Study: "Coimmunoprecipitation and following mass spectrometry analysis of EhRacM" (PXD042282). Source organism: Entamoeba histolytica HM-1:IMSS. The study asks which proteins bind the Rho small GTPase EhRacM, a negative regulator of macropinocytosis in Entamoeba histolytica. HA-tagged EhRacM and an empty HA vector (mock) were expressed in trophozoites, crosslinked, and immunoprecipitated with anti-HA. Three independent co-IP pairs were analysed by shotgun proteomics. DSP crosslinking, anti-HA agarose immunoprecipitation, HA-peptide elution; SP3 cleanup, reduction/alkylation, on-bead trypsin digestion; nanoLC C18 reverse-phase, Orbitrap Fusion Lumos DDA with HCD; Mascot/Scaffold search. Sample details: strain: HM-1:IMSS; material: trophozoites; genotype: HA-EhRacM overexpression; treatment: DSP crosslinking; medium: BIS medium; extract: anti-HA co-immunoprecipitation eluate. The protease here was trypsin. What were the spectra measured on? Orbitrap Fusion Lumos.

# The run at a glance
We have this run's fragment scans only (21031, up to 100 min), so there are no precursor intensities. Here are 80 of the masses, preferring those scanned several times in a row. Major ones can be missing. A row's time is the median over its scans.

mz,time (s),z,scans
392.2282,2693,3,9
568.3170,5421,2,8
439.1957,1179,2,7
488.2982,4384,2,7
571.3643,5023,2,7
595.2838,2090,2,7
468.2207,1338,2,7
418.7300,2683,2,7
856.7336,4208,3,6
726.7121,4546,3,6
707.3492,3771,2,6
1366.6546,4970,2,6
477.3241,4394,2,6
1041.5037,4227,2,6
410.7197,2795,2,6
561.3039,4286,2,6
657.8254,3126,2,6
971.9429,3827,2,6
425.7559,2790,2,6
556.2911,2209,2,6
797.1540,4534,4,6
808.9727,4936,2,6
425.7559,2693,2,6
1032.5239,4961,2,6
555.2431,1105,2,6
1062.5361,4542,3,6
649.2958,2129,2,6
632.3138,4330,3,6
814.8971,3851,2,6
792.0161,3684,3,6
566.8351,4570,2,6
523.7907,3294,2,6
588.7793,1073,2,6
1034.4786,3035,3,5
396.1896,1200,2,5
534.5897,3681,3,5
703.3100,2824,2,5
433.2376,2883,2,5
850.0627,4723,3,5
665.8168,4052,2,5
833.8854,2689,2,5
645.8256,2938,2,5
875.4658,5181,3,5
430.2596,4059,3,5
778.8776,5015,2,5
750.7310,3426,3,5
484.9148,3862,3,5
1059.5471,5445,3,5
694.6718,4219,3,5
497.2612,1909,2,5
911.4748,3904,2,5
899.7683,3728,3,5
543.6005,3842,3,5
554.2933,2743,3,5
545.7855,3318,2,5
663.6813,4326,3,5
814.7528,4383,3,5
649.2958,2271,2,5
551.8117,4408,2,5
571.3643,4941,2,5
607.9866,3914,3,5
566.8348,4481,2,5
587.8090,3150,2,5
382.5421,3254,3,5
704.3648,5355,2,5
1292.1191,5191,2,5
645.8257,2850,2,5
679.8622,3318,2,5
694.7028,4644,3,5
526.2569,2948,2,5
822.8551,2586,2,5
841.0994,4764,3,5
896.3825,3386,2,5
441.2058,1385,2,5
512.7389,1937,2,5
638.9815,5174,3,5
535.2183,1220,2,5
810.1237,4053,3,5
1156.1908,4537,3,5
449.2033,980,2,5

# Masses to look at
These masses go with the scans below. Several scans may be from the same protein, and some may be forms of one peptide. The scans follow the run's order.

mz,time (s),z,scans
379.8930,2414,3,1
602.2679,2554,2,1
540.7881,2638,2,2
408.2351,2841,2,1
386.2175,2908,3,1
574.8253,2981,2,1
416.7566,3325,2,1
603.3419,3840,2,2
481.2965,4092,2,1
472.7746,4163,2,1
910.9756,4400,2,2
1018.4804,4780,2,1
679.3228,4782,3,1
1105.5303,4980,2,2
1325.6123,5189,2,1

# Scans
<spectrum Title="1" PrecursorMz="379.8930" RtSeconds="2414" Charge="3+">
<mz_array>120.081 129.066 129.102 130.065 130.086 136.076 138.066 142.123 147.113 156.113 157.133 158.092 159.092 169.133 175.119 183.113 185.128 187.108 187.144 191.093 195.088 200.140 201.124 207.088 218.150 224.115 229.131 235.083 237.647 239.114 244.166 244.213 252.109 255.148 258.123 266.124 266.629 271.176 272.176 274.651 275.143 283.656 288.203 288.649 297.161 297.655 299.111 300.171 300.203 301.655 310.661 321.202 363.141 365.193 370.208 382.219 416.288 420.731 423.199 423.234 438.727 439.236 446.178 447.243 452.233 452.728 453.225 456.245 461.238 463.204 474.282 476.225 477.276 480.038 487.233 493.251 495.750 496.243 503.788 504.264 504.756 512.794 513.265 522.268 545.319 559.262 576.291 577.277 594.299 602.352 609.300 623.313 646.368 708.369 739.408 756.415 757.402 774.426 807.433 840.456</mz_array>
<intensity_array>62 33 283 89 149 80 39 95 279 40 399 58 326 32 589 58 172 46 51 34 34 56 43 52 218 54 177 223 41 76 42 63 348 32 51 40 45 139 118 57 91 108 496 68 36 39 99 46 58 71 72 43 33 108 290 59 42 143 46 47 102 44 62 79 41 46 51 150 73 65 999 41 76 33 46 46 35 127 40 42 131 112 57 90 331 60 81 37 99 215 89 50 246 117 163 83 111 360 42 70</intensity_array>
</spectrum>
Leading candidate: LALTHADVVAK (prob. 0.99)
Source protein: Coatomer subunit gamma (EHI_040700, A0A8U0WPW7)
Assignments: 129.10 y1-H2O | 130.09 y1-NH3 | 147.11 y1 | 157.13 a2 | 185.13 b2 | 200.14 y2-H2O | 201.12 y2-NH3 | 218.15 y2 | 370.21 y7++ | 416.29 y4 | 420.73 y8++ | 423.20 int(HADV) | 423.23 int(ALTH) | 477.28 y9++ | 503.79 y10-H2O++ | 512.79 y10++ | 602.35 y6 | 739.41 y7 | 840.46 y8
Further peaks fit a co-eluting peptide: LNHQTAWLR (3+, m/z 380.21): 175.12 y1 | 288.20 y2 | 365.19 b3 | 474.28 y3 | 493.25 b4 | 545.32 y4 | 594.30 b5 | 646.37 y5 | 774.43 y6

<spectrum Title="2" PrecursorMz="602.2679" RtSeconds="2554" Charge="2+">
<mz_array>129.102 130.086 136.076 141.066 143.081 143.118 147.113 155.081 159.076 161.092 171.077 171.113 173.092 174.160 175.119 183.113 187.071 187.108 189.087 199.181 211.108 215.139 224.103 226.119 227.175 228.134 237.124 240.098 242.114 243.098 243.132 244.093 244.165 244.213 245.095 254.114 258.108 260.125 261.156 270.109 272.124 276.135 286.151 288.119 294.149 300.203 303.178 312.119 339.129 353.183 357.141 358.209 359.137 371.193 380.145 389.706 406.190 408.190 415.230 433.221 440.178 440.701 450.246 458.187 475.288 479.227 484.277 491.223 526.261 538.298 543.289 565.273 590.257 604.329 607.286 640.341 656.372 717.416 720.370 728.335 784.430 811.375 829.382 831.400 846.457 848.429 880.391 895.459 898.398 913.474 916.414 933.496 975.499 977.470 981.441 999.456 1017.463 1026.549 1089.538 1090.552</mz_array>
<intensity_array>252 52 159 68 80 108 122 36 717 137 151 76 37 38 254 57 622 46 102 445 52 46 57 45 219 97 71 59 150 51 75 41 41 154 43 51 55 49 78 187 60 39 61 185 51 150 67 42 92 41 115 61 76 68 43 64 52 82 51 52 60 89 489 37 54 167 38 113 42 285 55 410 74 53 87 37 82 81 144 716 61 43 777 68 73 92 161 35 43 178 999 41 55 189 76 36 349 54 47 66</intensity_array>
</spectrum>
Leading candidate: DATSTYDFQR (prob. 0.99)
Source protein: Coatomer subunit gamma (EHI_040700, A0A8U0WPW7)
Assignments: 136.08 immonium Y | 155.08 int(AT-H2O) | 159.08 a2 | 161.09 int(TS-CO) | 171.08 int(TS-H2O) | 173.09 int(AT) | 175.12 y1 | 187.07 b2 | 189.09 int(TS) | 260.13 a3 | 270.11 b3-H2O | 276.14 int(FQ) | 286.15 y2-NH3 | 288.12 b3 | 303.18 y2 | 357.14 b4-H2O | 380.15 int(TYD) | 406.19 y6-H2O++ | 433.22 y3-NH3 | 450.25 y3 | 458.19 b5-H2O | 565.27 y4 | 728.34 y5 | 811.38 y6-H2O | 829.38 y6 | 898.40 y7-H2O | 916.41 y7 | 999.46 y8-H2O | 1017.46 y8

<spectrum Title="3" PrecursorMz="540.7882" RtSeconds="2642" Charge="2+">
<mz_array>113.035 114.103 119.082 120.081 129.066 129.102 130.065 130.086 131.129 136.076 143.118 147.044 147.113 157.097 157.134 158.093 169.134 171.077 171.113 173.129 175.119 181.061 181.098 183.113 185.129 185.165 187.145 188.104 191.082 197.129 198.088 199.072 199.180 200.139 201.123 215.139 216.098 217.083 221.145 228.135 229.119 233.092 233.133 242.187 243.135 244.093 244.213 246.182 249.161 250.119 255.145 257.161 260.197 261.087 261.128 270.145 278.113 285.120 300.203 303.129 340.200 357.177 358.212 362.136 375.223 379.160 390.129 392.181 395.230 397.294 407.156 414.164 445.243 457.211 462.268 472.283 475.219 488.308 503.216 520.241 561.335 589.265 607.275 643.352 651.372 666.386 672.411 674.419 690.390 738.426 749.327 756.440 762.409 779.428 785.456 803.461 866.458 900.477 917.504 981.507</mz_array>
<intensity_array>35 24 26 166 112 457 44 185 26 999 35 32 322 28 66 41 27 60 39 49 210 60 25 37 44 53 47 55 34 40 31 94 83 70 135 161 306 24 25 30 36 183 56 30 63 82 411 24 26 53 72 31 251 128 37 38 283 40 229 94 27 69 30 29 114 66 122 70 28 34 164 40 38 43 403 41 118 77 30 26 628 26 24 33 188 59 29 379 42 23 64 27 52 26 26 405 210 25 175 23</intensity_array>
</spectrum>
Leading candidate: YNELVSTVR (prob. 0.99)
Source protein: Coatomer subunit gamma (EHI_040700, A0A8U0WPW7)
Assignments: 136.08 immonium Y | 158.09 y1-NH3 | 173.13 int(TV-CO) | 175.12 y1 | 183.11 int(TV-H2O) | 201.12 int(TV) | 215.14 int(EL-CO) | 216.10 int(NE-CO) | 243.14 int(EL) | 244.09 int(NE) | 250.12 a2 | 257.16 y2-NH3 | 261.09 b2-NH3 | 278.11 b2 | 357.18 int(NEL) | 358.21 y3-NH3 | 379.16 a3 | 390.13 b3-NH3 | 407.16 b3 | 445.24 y4-NH3 | 462.27 y4 | 503.22 b4-NH3 | 520.24 b4 | 561.34 y5 | 674.42 y6 | 785.46 y7-H2O | 803.46 y7 | 900.48 y8-NH3 | 917.50 y8

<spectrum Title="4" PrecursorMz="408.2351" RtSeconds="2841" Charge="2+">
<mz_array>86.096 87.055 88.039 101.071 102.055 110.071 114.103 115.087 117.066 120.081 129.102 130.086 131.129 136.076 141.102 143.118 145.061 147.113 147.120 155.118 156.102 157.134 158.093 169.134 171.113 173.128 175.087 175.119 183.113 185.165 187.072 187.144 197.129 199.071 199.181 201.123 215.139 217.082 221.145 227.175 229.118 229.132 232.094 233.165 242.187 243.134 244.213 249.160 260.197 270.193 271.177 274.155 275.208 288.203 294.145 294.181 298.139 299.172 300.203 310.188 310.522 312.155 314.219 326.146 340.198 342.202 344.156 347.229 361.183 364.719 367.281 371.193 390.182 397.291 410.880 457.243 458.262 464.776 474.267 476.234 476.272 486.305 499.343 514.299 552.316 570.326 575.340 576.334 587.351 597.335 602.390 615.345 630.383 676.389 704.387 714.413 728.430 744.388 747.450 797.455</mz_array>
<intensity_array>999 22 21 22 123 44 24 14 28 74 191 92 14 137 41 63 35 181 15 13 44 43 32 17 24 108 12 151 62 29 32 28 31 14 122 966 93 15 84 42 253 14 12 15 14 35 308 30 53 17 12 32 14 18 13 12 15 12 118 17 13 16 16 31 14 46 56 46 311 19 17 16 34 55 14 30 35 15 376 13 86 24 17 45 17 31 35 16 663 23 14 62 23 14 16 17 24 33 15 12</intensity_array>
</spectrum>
Leading candidate: no confident match

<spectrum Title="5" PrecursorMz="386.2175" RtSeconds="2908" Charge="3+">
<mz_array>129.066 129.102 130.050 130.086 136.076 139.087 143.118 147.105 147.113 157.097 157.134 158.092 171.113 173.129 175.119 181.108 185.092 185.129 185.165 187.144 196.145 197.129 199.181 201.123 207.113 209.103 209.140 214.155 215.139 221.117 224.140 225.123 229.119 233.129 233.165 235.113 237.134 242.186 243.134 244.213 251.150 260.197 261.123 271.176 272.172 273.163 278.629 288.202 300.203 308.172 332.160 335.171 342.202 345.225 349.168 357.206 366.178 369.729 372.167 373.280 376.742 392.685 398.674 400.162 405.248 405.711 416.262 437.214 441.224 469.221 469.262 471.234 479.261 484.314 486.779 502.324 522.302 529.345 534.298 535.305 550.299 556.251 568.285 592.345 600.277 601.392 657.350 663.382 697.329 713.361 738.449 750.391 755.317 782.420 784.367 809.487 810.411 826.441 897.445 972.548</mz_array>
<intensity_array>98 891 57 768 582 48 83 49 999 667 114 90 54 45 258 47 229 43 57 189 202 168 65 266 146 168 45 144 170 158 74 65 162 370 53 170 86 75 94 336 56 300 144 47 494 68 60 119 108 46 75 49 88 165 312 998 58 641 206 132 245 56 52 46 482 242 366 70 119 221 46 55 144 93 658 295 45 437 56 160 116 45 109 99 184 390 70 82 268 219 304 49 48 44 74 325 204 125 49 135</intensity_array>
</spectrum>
Leading candidate: SPYAHVELLK (prob. 0.99)
Source protein: Coatomer subunit gamma (EHI_040700, A0A8U0WPW7)
Assignments: 129.10 y1-H2O | 130.09 y1-NH3 | 136.08 immonium Y | 147.11 y1 | 157.10 a2 | 185.09 b2 | 187.14 y3++ | 242.19 y2-H2O | 260.20 y2 | 278.63 b5++ | 308.17 int(AHV) | 332.16 int(PYA) | 342.20 int(VEL) | 357.21 y9+++ | 366.18 int(HVE) | 369.73 y6++ | 372.17 int(YAH) | 373.28 y3 | 392.69 b7++ | 405.25 y7++ | 437.21 int(AHVE) | 469.22 int(PYAH) | 471.23 int(YAHV) | 479.26 int(HVEL) | 484.31 y4-H2O | 486.78 y8++ | 502.32 y4 | 535.31 y9++ | 556.25 b5 | 568.29 int(PYAHV) | 601.39 y5 | 697.33 int(PYAHVE) | 738.45 y6 | 784.37 b7 | 809.49 y7 | 897.45 b8 | 972.55 y8

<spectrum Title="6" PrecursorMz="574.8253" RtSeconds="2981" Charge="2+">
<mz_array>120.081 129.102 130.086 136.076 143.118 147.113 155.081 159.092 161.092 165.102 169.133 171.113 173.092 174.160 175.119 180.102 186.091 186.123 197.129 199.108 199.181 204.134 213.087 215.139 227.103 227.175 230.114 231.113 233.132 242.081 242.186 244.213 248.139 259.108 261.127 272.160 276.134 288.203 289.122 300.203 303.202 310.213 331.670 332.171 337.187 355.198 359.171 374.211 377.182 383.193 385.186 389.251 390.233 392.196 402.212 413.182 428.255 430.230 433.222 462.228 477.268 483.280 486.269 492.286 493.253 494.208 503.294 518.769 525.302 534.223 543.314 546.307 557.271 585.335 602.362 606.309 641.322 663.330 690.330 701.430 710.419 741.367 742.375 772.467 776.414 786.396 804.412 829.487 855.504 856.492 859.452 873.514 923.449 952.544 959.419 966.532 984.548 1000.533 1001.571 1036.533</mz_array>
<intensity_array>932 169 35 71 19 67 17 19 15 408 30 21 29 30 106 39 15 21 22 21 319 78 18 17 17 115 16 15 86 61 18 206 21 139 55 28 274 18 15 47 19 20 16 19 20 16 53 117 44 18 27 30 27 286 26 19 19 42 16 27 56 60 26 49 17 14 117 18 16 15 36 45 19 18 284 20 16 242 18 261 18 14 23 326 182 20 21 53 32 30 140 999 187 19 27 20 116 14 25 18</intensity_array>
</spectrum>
Leading candidate: FQTAVVNTIR (prob. 0.99)
Source protein: Coatomer subunit gamma (EHI_040700, A0A8U0WPW7)
Assignments: 120.08 immonium F | 143.12 int(AV-CO) | 155.08 int(TA-H2O) | 171.11 int(AV) | 173.09 int(TA) | 175.12 y1 | 197.13 int(TI-H2O) | 215.14 int(TI) | 230.11 int(QT) | 248.14 a2 | 259.11 b2-NH3 | 272.16 int(TAV) | 276.13 b2 | 288.20 y2 | 359.17 b3-H2O | 377.18 b3 | 389.25 y3 | 428.26 y8-H2O++ | 486.27 y4-NH3 | 492.29 y9-H2O++ | 503.29 y4 | 585.34 y5-NH3 | 602.36 y5 | 701.43 y6 | 772.47 y7 | 855.50 y8-H2O | 856.49 y8-NH3 | 873.51 y8 | 984.55 y9-NH3 | 1001.57 y9
Further peaks fit a co-eluting peptide: LIM(+15.99)IGESSVGK (2+, m/z 575.31): 147.11 y1 | 204.13 y2 | 227.18 b2 | 303.20 y3 | 374.21 b3 | 390.23 y4 | 477.27 y5 | 606.31 y6 | 663.33 y7 | 776.41 y8 | 923.45 y9 | 1036.53 y10

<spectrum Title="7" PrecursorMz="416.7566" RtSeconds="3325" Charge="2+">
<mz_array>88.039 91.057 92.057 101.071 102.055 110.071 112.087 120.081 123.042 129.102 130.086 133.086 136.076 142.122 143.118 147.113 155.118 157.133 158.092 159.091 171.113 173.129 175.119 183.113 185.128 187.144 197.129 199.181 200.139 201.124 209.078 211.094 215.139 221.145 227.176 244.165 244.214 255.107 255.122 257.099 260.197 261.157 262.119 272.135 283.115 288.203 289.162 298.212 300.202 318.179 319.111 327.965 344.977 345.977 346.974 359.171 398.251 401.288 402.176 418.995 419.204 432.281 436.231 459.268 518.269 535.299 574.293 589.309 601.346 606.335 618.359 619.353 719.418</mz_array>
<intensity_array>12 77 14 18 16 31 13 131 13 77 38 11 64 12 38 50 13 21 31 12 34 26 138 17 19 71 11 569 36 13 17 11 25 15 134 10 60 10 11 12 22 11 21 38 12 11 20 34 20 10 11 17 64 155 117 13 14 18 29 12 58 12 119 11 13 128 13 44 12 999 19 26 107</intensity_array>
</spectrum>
Leading candidate: LIAVFNR (prob. 0.99)
Source protein: Coatomer subunit gamma (EHI_040700, A0A8U0WPW7)
Assignments: 112.09 immonium R-NH3 | 120.08 immonium F | 143.12 int(AV-CO) | 157.13 int(IA-CO) | 158.09 y1-NH3 | 171.11 int(AV) | 175.12 y1 | 185.13 int(IA) | 199.18 a2 | 227.18 b2 | 262.12 int(FN) | 272.14 y2-NH3 | 289.16 y2 | 298.21 b3 | 318.18 int(AVF) | 419.20 y3-NH3 | 436.23 y3 | 518.27 y4-NH3 | 535.30 y4 | 589.31 y5-NH3 | 606.34 y5 | 719.42 y6

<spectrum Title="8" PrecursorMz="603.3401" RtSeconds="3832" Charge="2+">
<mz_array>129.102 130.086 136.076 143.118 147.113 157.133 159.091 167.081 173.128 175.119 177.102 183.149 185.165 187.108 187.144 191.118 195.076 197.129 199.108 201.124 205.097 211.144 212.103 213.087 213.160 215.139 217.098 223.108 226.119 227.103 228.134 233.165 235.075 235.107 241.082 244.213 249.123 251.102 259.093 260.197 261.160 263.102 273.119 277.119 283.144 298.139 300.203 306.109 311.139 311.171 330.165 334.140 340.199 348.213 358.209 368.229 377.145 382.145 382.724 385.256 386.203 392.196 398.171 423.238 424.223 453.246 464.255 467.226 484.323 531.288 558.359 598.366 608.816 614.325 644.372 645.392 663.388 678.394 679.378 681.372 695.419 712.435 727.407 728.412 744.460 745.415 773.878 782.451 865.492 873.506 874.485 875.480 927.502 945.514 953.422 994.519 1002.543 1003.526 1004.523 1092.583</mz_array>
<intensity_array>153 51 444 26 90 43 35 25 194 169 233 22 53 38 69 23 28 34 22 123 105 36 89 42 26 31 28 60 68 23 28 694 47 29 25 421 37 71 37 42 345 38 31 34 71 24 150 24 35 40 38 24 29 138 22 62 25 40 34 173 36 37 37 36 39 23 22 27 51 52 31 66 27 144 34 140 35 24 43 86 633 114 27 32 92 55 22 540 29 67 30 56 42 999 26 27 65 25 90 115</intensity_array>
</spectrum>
Leading candidate: LFYSPNVPLR (prob. 0.99)
Source protein: Coatomer subunit gamma (EHI_040700, A0A8U0WPW7)
Assignments: 136.08 immonium Y | 175.12 y1 | 183.15 int(PL-CO) | 197.13 int(VP) | 211.14 int(PL) | 212.10 int(PN) | 223.11 int(YS-CO) | 233.17 a2 | 251.10 int(YS) | 261.16 b2 | 283.14 int(FY-CO) | 311.14 int(FY) | 311.17 int(PNV) | 348.21 y6++ | 368.23 y3-NH3 | 382.72 y7-H2O++ | 385.26 y3 | 398.17 int(FYS) | 424.22 b3 | 464.26 y8-H2O++ | 484.32 y4 | 598.37 y5 | 678.39 y6-NH3 | 695.42 y6 | 782.45 y7 | 927.50 y8-H2O | 945.51 y8 | 1092.58 y9

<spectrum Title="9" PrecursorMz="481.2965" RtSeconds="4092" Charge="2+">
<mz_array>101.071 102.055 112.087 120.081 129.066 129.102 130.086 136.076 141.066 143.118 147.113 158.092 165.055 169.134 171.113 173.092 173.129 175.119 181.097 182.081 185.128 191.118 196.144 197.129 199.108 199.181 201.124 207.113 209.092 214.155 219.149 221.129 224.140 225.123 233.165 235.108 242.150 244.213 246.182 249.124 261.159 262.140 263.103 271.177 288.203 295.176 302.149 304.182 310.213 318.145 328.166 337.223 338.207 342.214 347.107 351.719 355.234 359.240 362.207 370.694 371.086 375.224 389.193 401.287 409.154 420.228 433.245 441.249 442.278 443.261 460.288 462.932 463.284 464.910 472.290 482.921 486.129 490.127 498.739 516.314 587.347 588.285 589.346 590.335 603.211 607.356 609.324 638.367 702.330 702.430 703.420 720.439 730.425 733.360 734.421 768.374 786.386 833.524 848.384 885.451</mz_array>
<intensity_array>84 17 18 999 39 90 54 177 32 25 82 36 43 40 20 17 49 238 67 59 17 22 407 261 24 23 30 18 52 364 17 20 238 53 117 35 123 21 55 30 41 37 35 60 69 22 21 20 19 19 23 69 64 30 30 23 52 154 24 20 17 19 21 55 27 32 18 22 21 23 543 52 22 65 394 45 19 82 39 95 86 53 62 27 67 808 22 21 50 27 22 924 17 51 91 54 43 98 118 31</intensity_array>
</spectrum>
Leading candidate: QLLFTALR (prob. 0.99)
Source protein: Coatomer subunit gamma (EHI_040700, A0A8U0WPW7)
Assignments: 101.07 a1 | 112.09 immonium R-NH3 | 120.08 immonium F | 158.09 y1-NH3 | 173.09 int(TA) | 175.12 y1 | 185.13 int(AL) | 214.16 a2 | 221.13 int(FT-CO) | 224.14 b2-H2O | 225.12 b2-NH3 | 233.17 int(LF-CO) | 242.15 b2 | 249.12 int(FT) | 261.16 int(LF) | 271.18 y2-NH3 | 288.20 y2 | 295.18 y5-H2O++ | 304.18 y5++ | 337.22 b3-H2O | 338.21 b3-NH3 | 342.21 y3-NH3 | 351.72 y6-H2O++ | 355.23 b3 | 359.24 y3 | 362.21 int(LFT) | 433.25 int(LFTA) | 442.28 y4-H2O | 443.26 y4-NH3 | 460.29 y4 | 472.29 parent-H2O++ | 589.35 y5-H2O | 590.34 y5-NH3 | 607.36 y5 | 702.43 y6-H2O | 703.42 y6-NH3 | 720.44 y6 | 833.52 y7
Further peaks fit a co-eluting peptide: EPFADLLR (2+, m/z 480.76): 401.29 y3 | 516.31 y4 | 587.35 y5 | 734.42 y6

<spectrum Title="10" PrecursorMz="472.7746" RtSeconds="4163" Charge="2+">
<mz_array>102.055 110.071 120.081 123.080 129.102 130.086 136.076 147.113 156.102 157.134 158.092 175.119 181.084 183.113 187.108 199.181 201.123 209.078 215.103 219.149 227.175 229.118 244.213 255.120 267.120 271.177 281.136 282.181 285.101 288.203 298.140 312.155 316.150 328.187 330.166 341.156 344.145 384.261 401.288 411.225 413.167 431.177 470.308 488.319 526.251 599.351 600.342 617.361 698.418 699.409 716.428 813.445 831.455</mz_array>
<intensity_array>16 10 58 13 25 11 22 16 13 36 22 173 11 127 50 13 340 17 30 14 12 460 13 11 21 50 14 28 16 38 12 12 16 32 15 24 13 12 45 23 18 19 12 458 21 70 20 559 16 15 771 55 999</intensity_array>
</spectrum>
Leading candidate: IDVESLLR (prob. 0.99)
Source protein: Coatomer subunit gamma (EHI_040700, A0A8U0WPW7)
Assignments: 102.06 immonium E | 158.09 y1-NH3 | 175.12 y1 | 187.11 int(DV-CO) | 199.18 int(LL-CO) | 201.12 a2 | 215.10 int(DV) | 227.18 int(LL) | 229.12 b2 | 271.18 y2-NH3 | 288.20 y2 | 298.14 int(VES-H2O) | 312.16 int(ESL-H2O) | 316.15 int(VES) | 328.19 b3 | 330.17 int(ESL) | 344.15 int(DVE) | 384.26 y3-NH3 | 401.29 y3 | 431.18 int(DVES) | 470.31 y4-H2O | 488.32 y4 | 526.25 b5-H2O | 599.35 y5-H2O | 617.36 y5 | 698.42 y6-H2O | 699.41 y6-NH3 | 716.43 y6 | 813.45 y7-H2O | 831.46 y7

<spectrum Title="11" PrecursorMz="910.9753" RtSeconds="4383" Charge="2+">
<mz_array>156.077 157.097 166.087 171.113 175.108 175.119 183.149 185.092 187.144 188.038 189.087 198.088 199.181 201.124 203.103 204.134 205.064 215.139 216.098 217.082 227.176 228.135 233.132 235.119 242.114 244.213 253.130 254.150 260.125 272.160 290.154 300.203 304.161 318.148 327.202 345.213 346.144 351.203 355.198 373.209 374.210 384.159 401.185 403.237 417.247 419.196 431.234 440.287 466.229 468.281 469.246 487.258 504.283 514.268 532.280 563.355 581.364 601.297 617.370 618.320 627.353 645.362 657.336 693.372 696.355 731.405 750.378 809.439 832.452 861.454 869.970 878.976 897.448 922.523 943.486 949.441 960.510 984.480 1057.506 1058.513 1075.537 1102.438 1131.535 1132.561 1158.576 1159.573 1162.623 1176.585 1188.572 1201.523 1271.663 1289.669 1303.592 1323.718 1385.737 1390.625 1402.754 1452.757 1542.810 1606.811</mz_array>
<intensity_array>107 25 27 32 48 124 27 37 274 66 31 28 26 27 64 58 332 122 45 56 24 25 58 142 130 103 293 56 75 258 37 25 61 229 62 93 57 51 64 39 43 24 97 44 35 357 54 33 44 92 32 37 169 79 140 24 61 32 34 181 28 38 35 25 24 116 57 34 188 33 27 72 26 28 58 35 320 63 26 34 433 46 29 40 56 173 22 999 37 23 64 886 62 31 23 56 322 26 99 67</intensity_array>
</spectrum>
Leading candidate: TLGM(+15.99)ILTDQTINSLER (prob. 0.99)
Source protein: Coatomer subunit gamma (EHI_040700, A0A8U0WPW7)
Assignments: 171.11 int(LG) | 175.12 y1 | 187.14 a2 | 189.09 int(TD-CO) | 199.18 int(IL-CO) | 201.12 int(SL) | 205.06 int(GM(+15.99)) | 215.14 b2 | 217.08 int(TD) | 227.18 int(IL) | 228.14 int(IN) | 254.15 b3-H2O | 272.16 b3 | 304.16 y2 | 318.15 int(LGM(+15.99)) | 355.20 b4-CH4SO | 374.21 int(M(+15.99)IL) | 401.19 b4-H2O | 417.25 y3 | 419.20 b4 | 431.23 int(LGM(+15.99)I) | 468.28 b5-CH4SO | 504.28 y4 | 514.27 b5-H2O | 532.28 b5 | 581.36 b6-CH4SO | 601.30 y5-NH3 | 617.37 a6 | 618.32 y5 | 627.35 b6-H2O | 645.36 b6 | 693.37 y12-NH3++ | 731.41 y6 | 832.45 y7 | 878.98 parent-CH4SO++ | 943.49 y8-NH3 | 960.51 y8 | 1058.51 y9-NH3 | 1075.54 y9 | 1158.58 y10-H2O | 1176.59 y10 | 1271.66 y11-H2O | 1289.67 y11 | 1385.74 y12-NH3 | 1402.75 y12 | 1542.81 y14-CH4SO | 1606.81 y14

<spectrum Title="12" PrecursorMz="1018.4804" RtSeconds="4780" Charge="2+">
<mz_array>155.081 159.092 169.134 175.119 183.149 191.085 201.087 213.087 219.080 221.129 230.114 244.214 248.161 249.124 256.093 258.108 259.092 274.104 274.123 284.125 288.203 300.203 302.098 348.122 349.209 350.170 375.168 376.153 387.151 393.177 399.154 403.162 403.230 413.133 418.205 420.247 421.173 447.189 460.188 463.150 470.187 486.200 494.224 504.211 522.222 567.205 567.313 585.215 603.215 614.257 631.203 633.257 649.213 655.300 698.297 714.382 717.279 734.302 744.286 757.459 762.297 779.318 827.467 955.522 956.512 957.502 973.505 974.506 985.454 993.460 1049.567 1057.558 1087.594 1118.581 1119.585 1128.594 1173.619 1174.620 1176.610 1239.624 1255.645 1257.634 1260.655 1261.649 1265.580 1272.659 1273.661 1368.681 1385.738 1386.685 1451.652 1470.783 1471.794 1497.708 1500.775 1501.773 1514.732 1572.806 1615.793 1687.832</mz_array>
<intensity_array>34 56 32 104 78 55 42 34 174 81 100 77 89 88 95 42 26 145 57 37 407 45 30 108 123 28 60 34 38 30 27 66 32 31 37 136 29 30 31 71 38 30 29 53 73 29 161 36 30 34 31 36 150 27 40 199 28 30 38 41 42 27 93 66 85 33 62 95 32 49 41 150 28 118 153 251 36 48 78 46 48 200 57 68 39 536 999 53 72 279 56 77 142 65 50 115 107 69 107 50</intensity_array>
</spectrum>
Leading candidate: GDTFTQEEATELFFATTK (prob. 0.99)
Source protein: Coatomer subunit gamma (EHI_040700, A0A8U0WPW7)
Assignments: 248.16 y2 | 256.09 b3-H2O | 274.10 b3 | 349.21 y3 | 350.17 int(TFT) | 387.15 int(QEE) | 393.18 a4 | 403.16 b4-H2O | 420.25 y4 | 421.17 b4 | 494.22 a5 | 504.21 b5-H2O | 522.22 b5 | 567.31 y5 | 633.26 b6-NH3 | 714.38 y6 | 762.30 b7-NH3 | 779.32 b7 | 827.47 y7 | 956.51 y8 | 1057.56 y9 | 1128.59 y10 | 1239.62 y11-H2O | 1257.63 y11 | 1368.68 y12-H2O | 1386.69 y12 | 1451.65 b13-H2O | 1497.71 y13-NH3 | 1514.73 y13 | 1615.79 y14

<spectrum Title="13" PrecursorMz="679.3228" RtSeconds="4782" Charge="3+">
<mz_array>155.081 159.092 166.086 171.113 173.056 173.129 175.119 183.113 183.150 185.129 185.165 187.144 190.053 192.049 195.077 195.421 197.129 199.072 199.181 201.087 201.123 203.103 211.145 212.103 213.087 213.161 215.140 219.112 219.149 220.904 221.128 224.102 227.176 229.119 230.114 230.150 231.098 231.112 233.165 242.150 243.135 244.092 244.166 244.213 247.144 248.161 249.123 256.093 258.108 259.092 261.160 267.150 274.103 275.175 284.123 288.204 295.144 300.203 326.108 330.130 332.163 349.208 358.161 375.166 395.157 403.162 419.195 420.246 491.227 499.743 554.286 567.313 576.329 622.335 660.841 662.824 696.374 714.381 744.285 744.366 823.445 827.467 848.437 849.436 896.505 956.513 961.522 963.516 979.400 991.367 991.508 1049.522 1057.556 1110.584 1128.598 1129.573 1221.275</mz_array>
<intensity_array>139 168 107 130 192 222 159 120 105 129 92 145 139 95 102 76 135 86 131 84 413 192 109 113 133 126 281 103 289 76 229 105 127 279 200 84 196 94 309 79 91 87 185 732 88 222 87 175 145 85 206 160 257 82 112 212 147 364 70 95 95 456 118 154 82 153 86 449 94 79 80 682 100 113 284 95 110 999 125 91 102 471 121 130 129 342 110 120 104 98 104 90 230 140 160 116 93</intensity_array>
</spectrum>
Same neutral mass as scan 12, in a different charge state and at about the same time. Recurring here: scan 12's y3, y4, y5, y6, y7, y8, y9 and y10.
Leading candidate: GDTFTQEEATELFFATTK (prob. 0.99)
Source protein: Coatomer subunit gamma (EHI_040700, A0A8U0WPW7)
Assignments: 173.06 b2 | 230.15 y2-H2O | 248.16 y2 | 256.09 b3-H2O | 274.10 b3 | 330.13 int(EEA) | 349.21 y3 | 403.16 b4-H2O | 420.25 y4 | 567.31 y5 | 696.37 y6-H2O | 714.38 y6 | 827.47 y7 | 956.51 y8 | 979.40 b9 | 1057.56 y9 | 1110.58 y10-H2O | 1128.60 y10

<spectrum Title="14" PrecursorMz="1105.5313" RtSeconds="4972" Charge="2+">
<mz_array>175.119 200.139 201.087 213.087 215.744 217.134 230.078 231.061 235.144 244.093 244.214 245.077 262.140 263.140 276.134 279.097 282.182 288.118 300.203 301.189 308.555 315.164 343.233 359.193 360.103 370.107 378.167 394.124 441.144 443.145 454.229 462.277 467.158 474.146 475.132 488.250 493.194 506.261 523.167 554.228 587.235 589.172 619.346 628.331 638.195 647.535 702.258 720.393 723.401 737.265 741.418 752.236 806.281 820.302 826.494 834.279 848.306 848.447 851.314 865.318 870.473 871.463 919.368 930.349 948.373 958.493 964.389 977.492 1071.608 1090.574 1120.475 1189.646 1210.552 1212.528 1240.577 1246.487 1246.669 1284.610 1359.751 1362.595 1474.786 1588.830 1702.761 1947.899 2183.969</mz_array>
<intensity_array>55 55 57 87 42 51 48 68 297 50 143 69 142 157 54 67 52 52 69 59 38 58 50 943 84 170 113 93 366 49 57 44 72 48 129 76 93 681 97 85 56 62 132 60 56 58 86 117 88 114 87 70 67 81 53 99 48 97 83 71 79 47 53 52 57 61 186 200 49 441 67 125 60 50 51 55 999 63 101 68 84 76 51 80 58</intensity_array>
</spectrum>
Leading candidate: VYDDEDNIGVLEQTIFPDK (prob. 0.99)
Source protein: Coatomer subunit gamma (EHI_040700, A0A8U0WPW7)
Assignments: 213.09 int(PD) | 230.08 int(DN) | 231.06 int(DD) | 235.14 a2 | 245.08 int(DE) | 262.14 y2 | 263.14 b2 | 279.10 int(YD) | 359.19 y3 | 360.10 int(DDE) | 378.17 b3 | 394.12 int(YDD) | 474.15 int(DEDN) | 475.13 int(DDED) | 488.25 y4-H2O | 493.19 b4 | 506.26 y4 | 523.17 int(YDDE) | 619.35 y5 | 720.39 y6 | 737.27 b6 | 834.28 b7-NH3 | 848.45 y7 | 851.31 b7 | 964.39 b8 | 977.49 y8 | 1090.57 y9 | 1120.48 b10 | 1189.65 y10 | 1246.67 y11 | 1359.75 y12 | 1362.60 b12 | 1588.83 y14 | 1947.90 y17

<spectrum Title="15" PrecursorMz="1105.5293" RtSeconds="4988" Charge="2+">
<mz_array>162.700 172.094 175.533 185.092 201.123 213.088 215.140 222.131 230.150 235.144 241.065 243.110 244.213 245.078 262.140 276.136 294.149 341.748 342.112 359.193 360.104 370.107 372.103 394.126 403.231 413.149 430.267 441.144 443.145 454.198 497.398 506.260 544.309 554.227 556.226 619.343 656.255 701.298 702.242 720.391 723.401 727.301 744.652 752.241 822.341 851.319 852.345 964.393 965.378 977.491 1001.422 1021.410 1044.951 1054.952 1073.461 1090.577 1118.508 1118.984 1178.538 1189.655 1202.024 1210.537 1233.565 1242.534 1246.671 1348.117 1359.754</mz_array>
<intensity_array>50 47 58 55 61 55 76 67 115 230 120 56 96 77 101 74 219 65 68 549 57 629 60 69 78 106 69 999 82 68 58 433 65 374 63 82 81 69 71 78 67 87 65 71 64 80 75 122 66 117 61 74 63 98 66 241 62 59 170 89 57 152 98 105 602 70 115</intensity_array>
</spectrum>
The same precursor as scan 14 and at about the same time. Shared peaks include scan 14's y4, y5, y6, y8, y9, y10, y11 and y12.
Leading candidate: VYDDEDNIGVLEQTIFPDK (prob. 0.99)
Source protein: Coatomer subunit gamma (EHI_040700, A0A8U0WPW7)
Assignments: 235.14 a2 | 262.14 y2 | 359.19 y3 | 360.10 int(DDE) | 394.13 int(YDD) | 506.26 y4 | 619.34 y5 | 720.39 y6 | 964.39 b8 | 977.49 y8 | 1021.41 b9 | 1090.58 y9 | 1189.66 y10 | 1233.57 b11 | 1246.67 y11 | 1359.75 y12

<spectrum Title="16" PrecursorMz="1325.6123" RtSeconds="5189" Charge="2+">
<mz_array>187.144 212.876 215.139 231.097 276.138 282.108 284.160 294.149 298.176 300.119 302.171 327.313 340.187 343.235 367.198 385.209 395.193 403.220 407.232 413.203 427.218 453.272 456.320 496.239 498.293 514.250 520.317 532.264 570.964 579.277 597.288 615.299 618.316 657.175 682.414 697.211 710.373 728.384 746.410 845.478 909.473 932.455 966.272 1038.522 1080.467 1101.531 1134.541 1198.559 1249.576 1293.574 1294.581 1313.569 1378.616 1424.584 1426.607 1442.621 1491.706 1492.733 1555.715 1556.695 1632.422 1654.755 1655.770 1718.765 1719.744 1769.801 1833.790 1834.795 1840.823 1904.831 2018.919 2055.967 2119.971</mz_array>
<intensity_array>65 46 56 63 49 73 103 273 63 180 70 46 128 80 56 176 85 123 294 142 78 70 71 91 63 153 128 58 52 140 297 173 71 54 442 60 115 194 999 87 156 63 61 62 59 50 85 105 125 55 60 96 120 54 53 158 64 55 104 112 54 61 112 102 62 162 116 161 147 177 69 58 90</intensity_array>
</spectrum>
Leading candidate: ETSLTTLADYIEDC(+57.02)EYPEIIM(+15.99)K (prob. 0.99)
Source protein: Coatomer subunit gamma (EHI_040700, A0A8U0WPW7)
Assignments: 187.14 int(LT-CO) | 215.14 int(LT) | 231.10 b2 | 276.14 y2-H2O | 284.16 int(TSL-H2O) | 294.15 y2 | 300.12 b3-H2O | 302.17 int(TSL) | 340.19 int(PEI) | 343.24 y3-CH4SO | 403.22 int(TSLT) | 407.23 y3 | 413.20 b4-H2O | 453.27 int(PEII) | 456.32 y4-CH4SO | 514.25 b5-H2O | 520.32 y4 | 532.26 b5 | 615.30 b6-H2O | 682.41 y6-CH4SO | 728.38 b7-H2O | 746.41 y6 | 845.48 y7-CH4SO | 909.47 y7 | 932.46 b9 | 1038.52 y8 | 1198.56 y9 | 1249.58 y10-CH4SO | 1313.57 y10 | 1378.62 y11-CH4SO | 1424.58 y11-H2O | 1442.62 y11 | 1491.71 y12-CH4SO | 1555.72 y12 | 1718.77 y13 | 1769.80 y14-CH4SO | 1833.79 y14 | 1834.80 y14 isotope | 1840.82 y15-CH4SO | 1904.83 b16

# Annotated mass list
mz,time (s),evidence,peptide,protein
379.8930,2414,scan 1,LALTHADVVAK,Coatomer subunit gamma (A0A8U0WPW7)
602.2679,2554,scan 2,DATSTYDFQR,Coatomer subunit gamma (A0A8U0WPW7)
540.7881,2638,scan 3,YNELVSTVR,Coatomer subunit gamma (A0A8U0WPW7)
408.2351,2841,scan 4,unlabelled,-
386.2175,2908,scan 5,SPYAHVELLK,Coatomer subunit gamma (A0A8U0WPW7)
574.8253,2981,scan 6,FQTAVVNTIR,Coatomer subunit gamma (A0A8U0WPW7)
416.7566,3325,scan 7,LIAVFNR,Coatomer subunit gamma (A0A8U0WPW7)
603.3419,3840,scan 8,LFYSPNVPLR,Coatomer subunit gamma (A0A8U0WPW7)
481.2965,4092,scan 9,QLLFTALR,Coatomer subunit gamma (A0A8U0WPW7)
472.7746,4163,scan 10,IDVESLLR,Coatomer subunit gamma (A0A8U0WPW7)
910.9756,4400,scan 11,TLGM(+15.99)ILTDQTINSLER,Coatomer subunit gamma (A0A8U0WPW7)
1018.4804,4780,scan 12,GDTFTQEEATELFFATTK,Coatomer subunit gamma (A0A8U0WPW7)
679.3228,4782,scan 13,GDTFTQEEATELFFATTK,Coatomer subunit gamma (A0A8U0WPW7)
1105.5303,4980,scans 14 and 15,VYDDEDNIGVLEQTIFPDK,Coatomer subunit gamma (A0A8U0WPW7)
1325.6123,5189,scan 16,ETSLTTLADYIEDC(+57.02)EYPEIIM(+15.99)K,Coatomer subunit gamma (A0A8U0WPW7)

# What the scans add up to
- Scans 1, 2, 3, 5, 6, 7, 8, 9, 10, 11, 12, 13, 14, 15 and 16: 13 peptides of Coatomer subunit gamma (EHI_040700, A0A8U0WPW7). These scans cover residues 3-21, 48-90, 109-118, 124-139, 163-173, 223-232, 320-336, 414-423 and 434-455 of its 844 residues.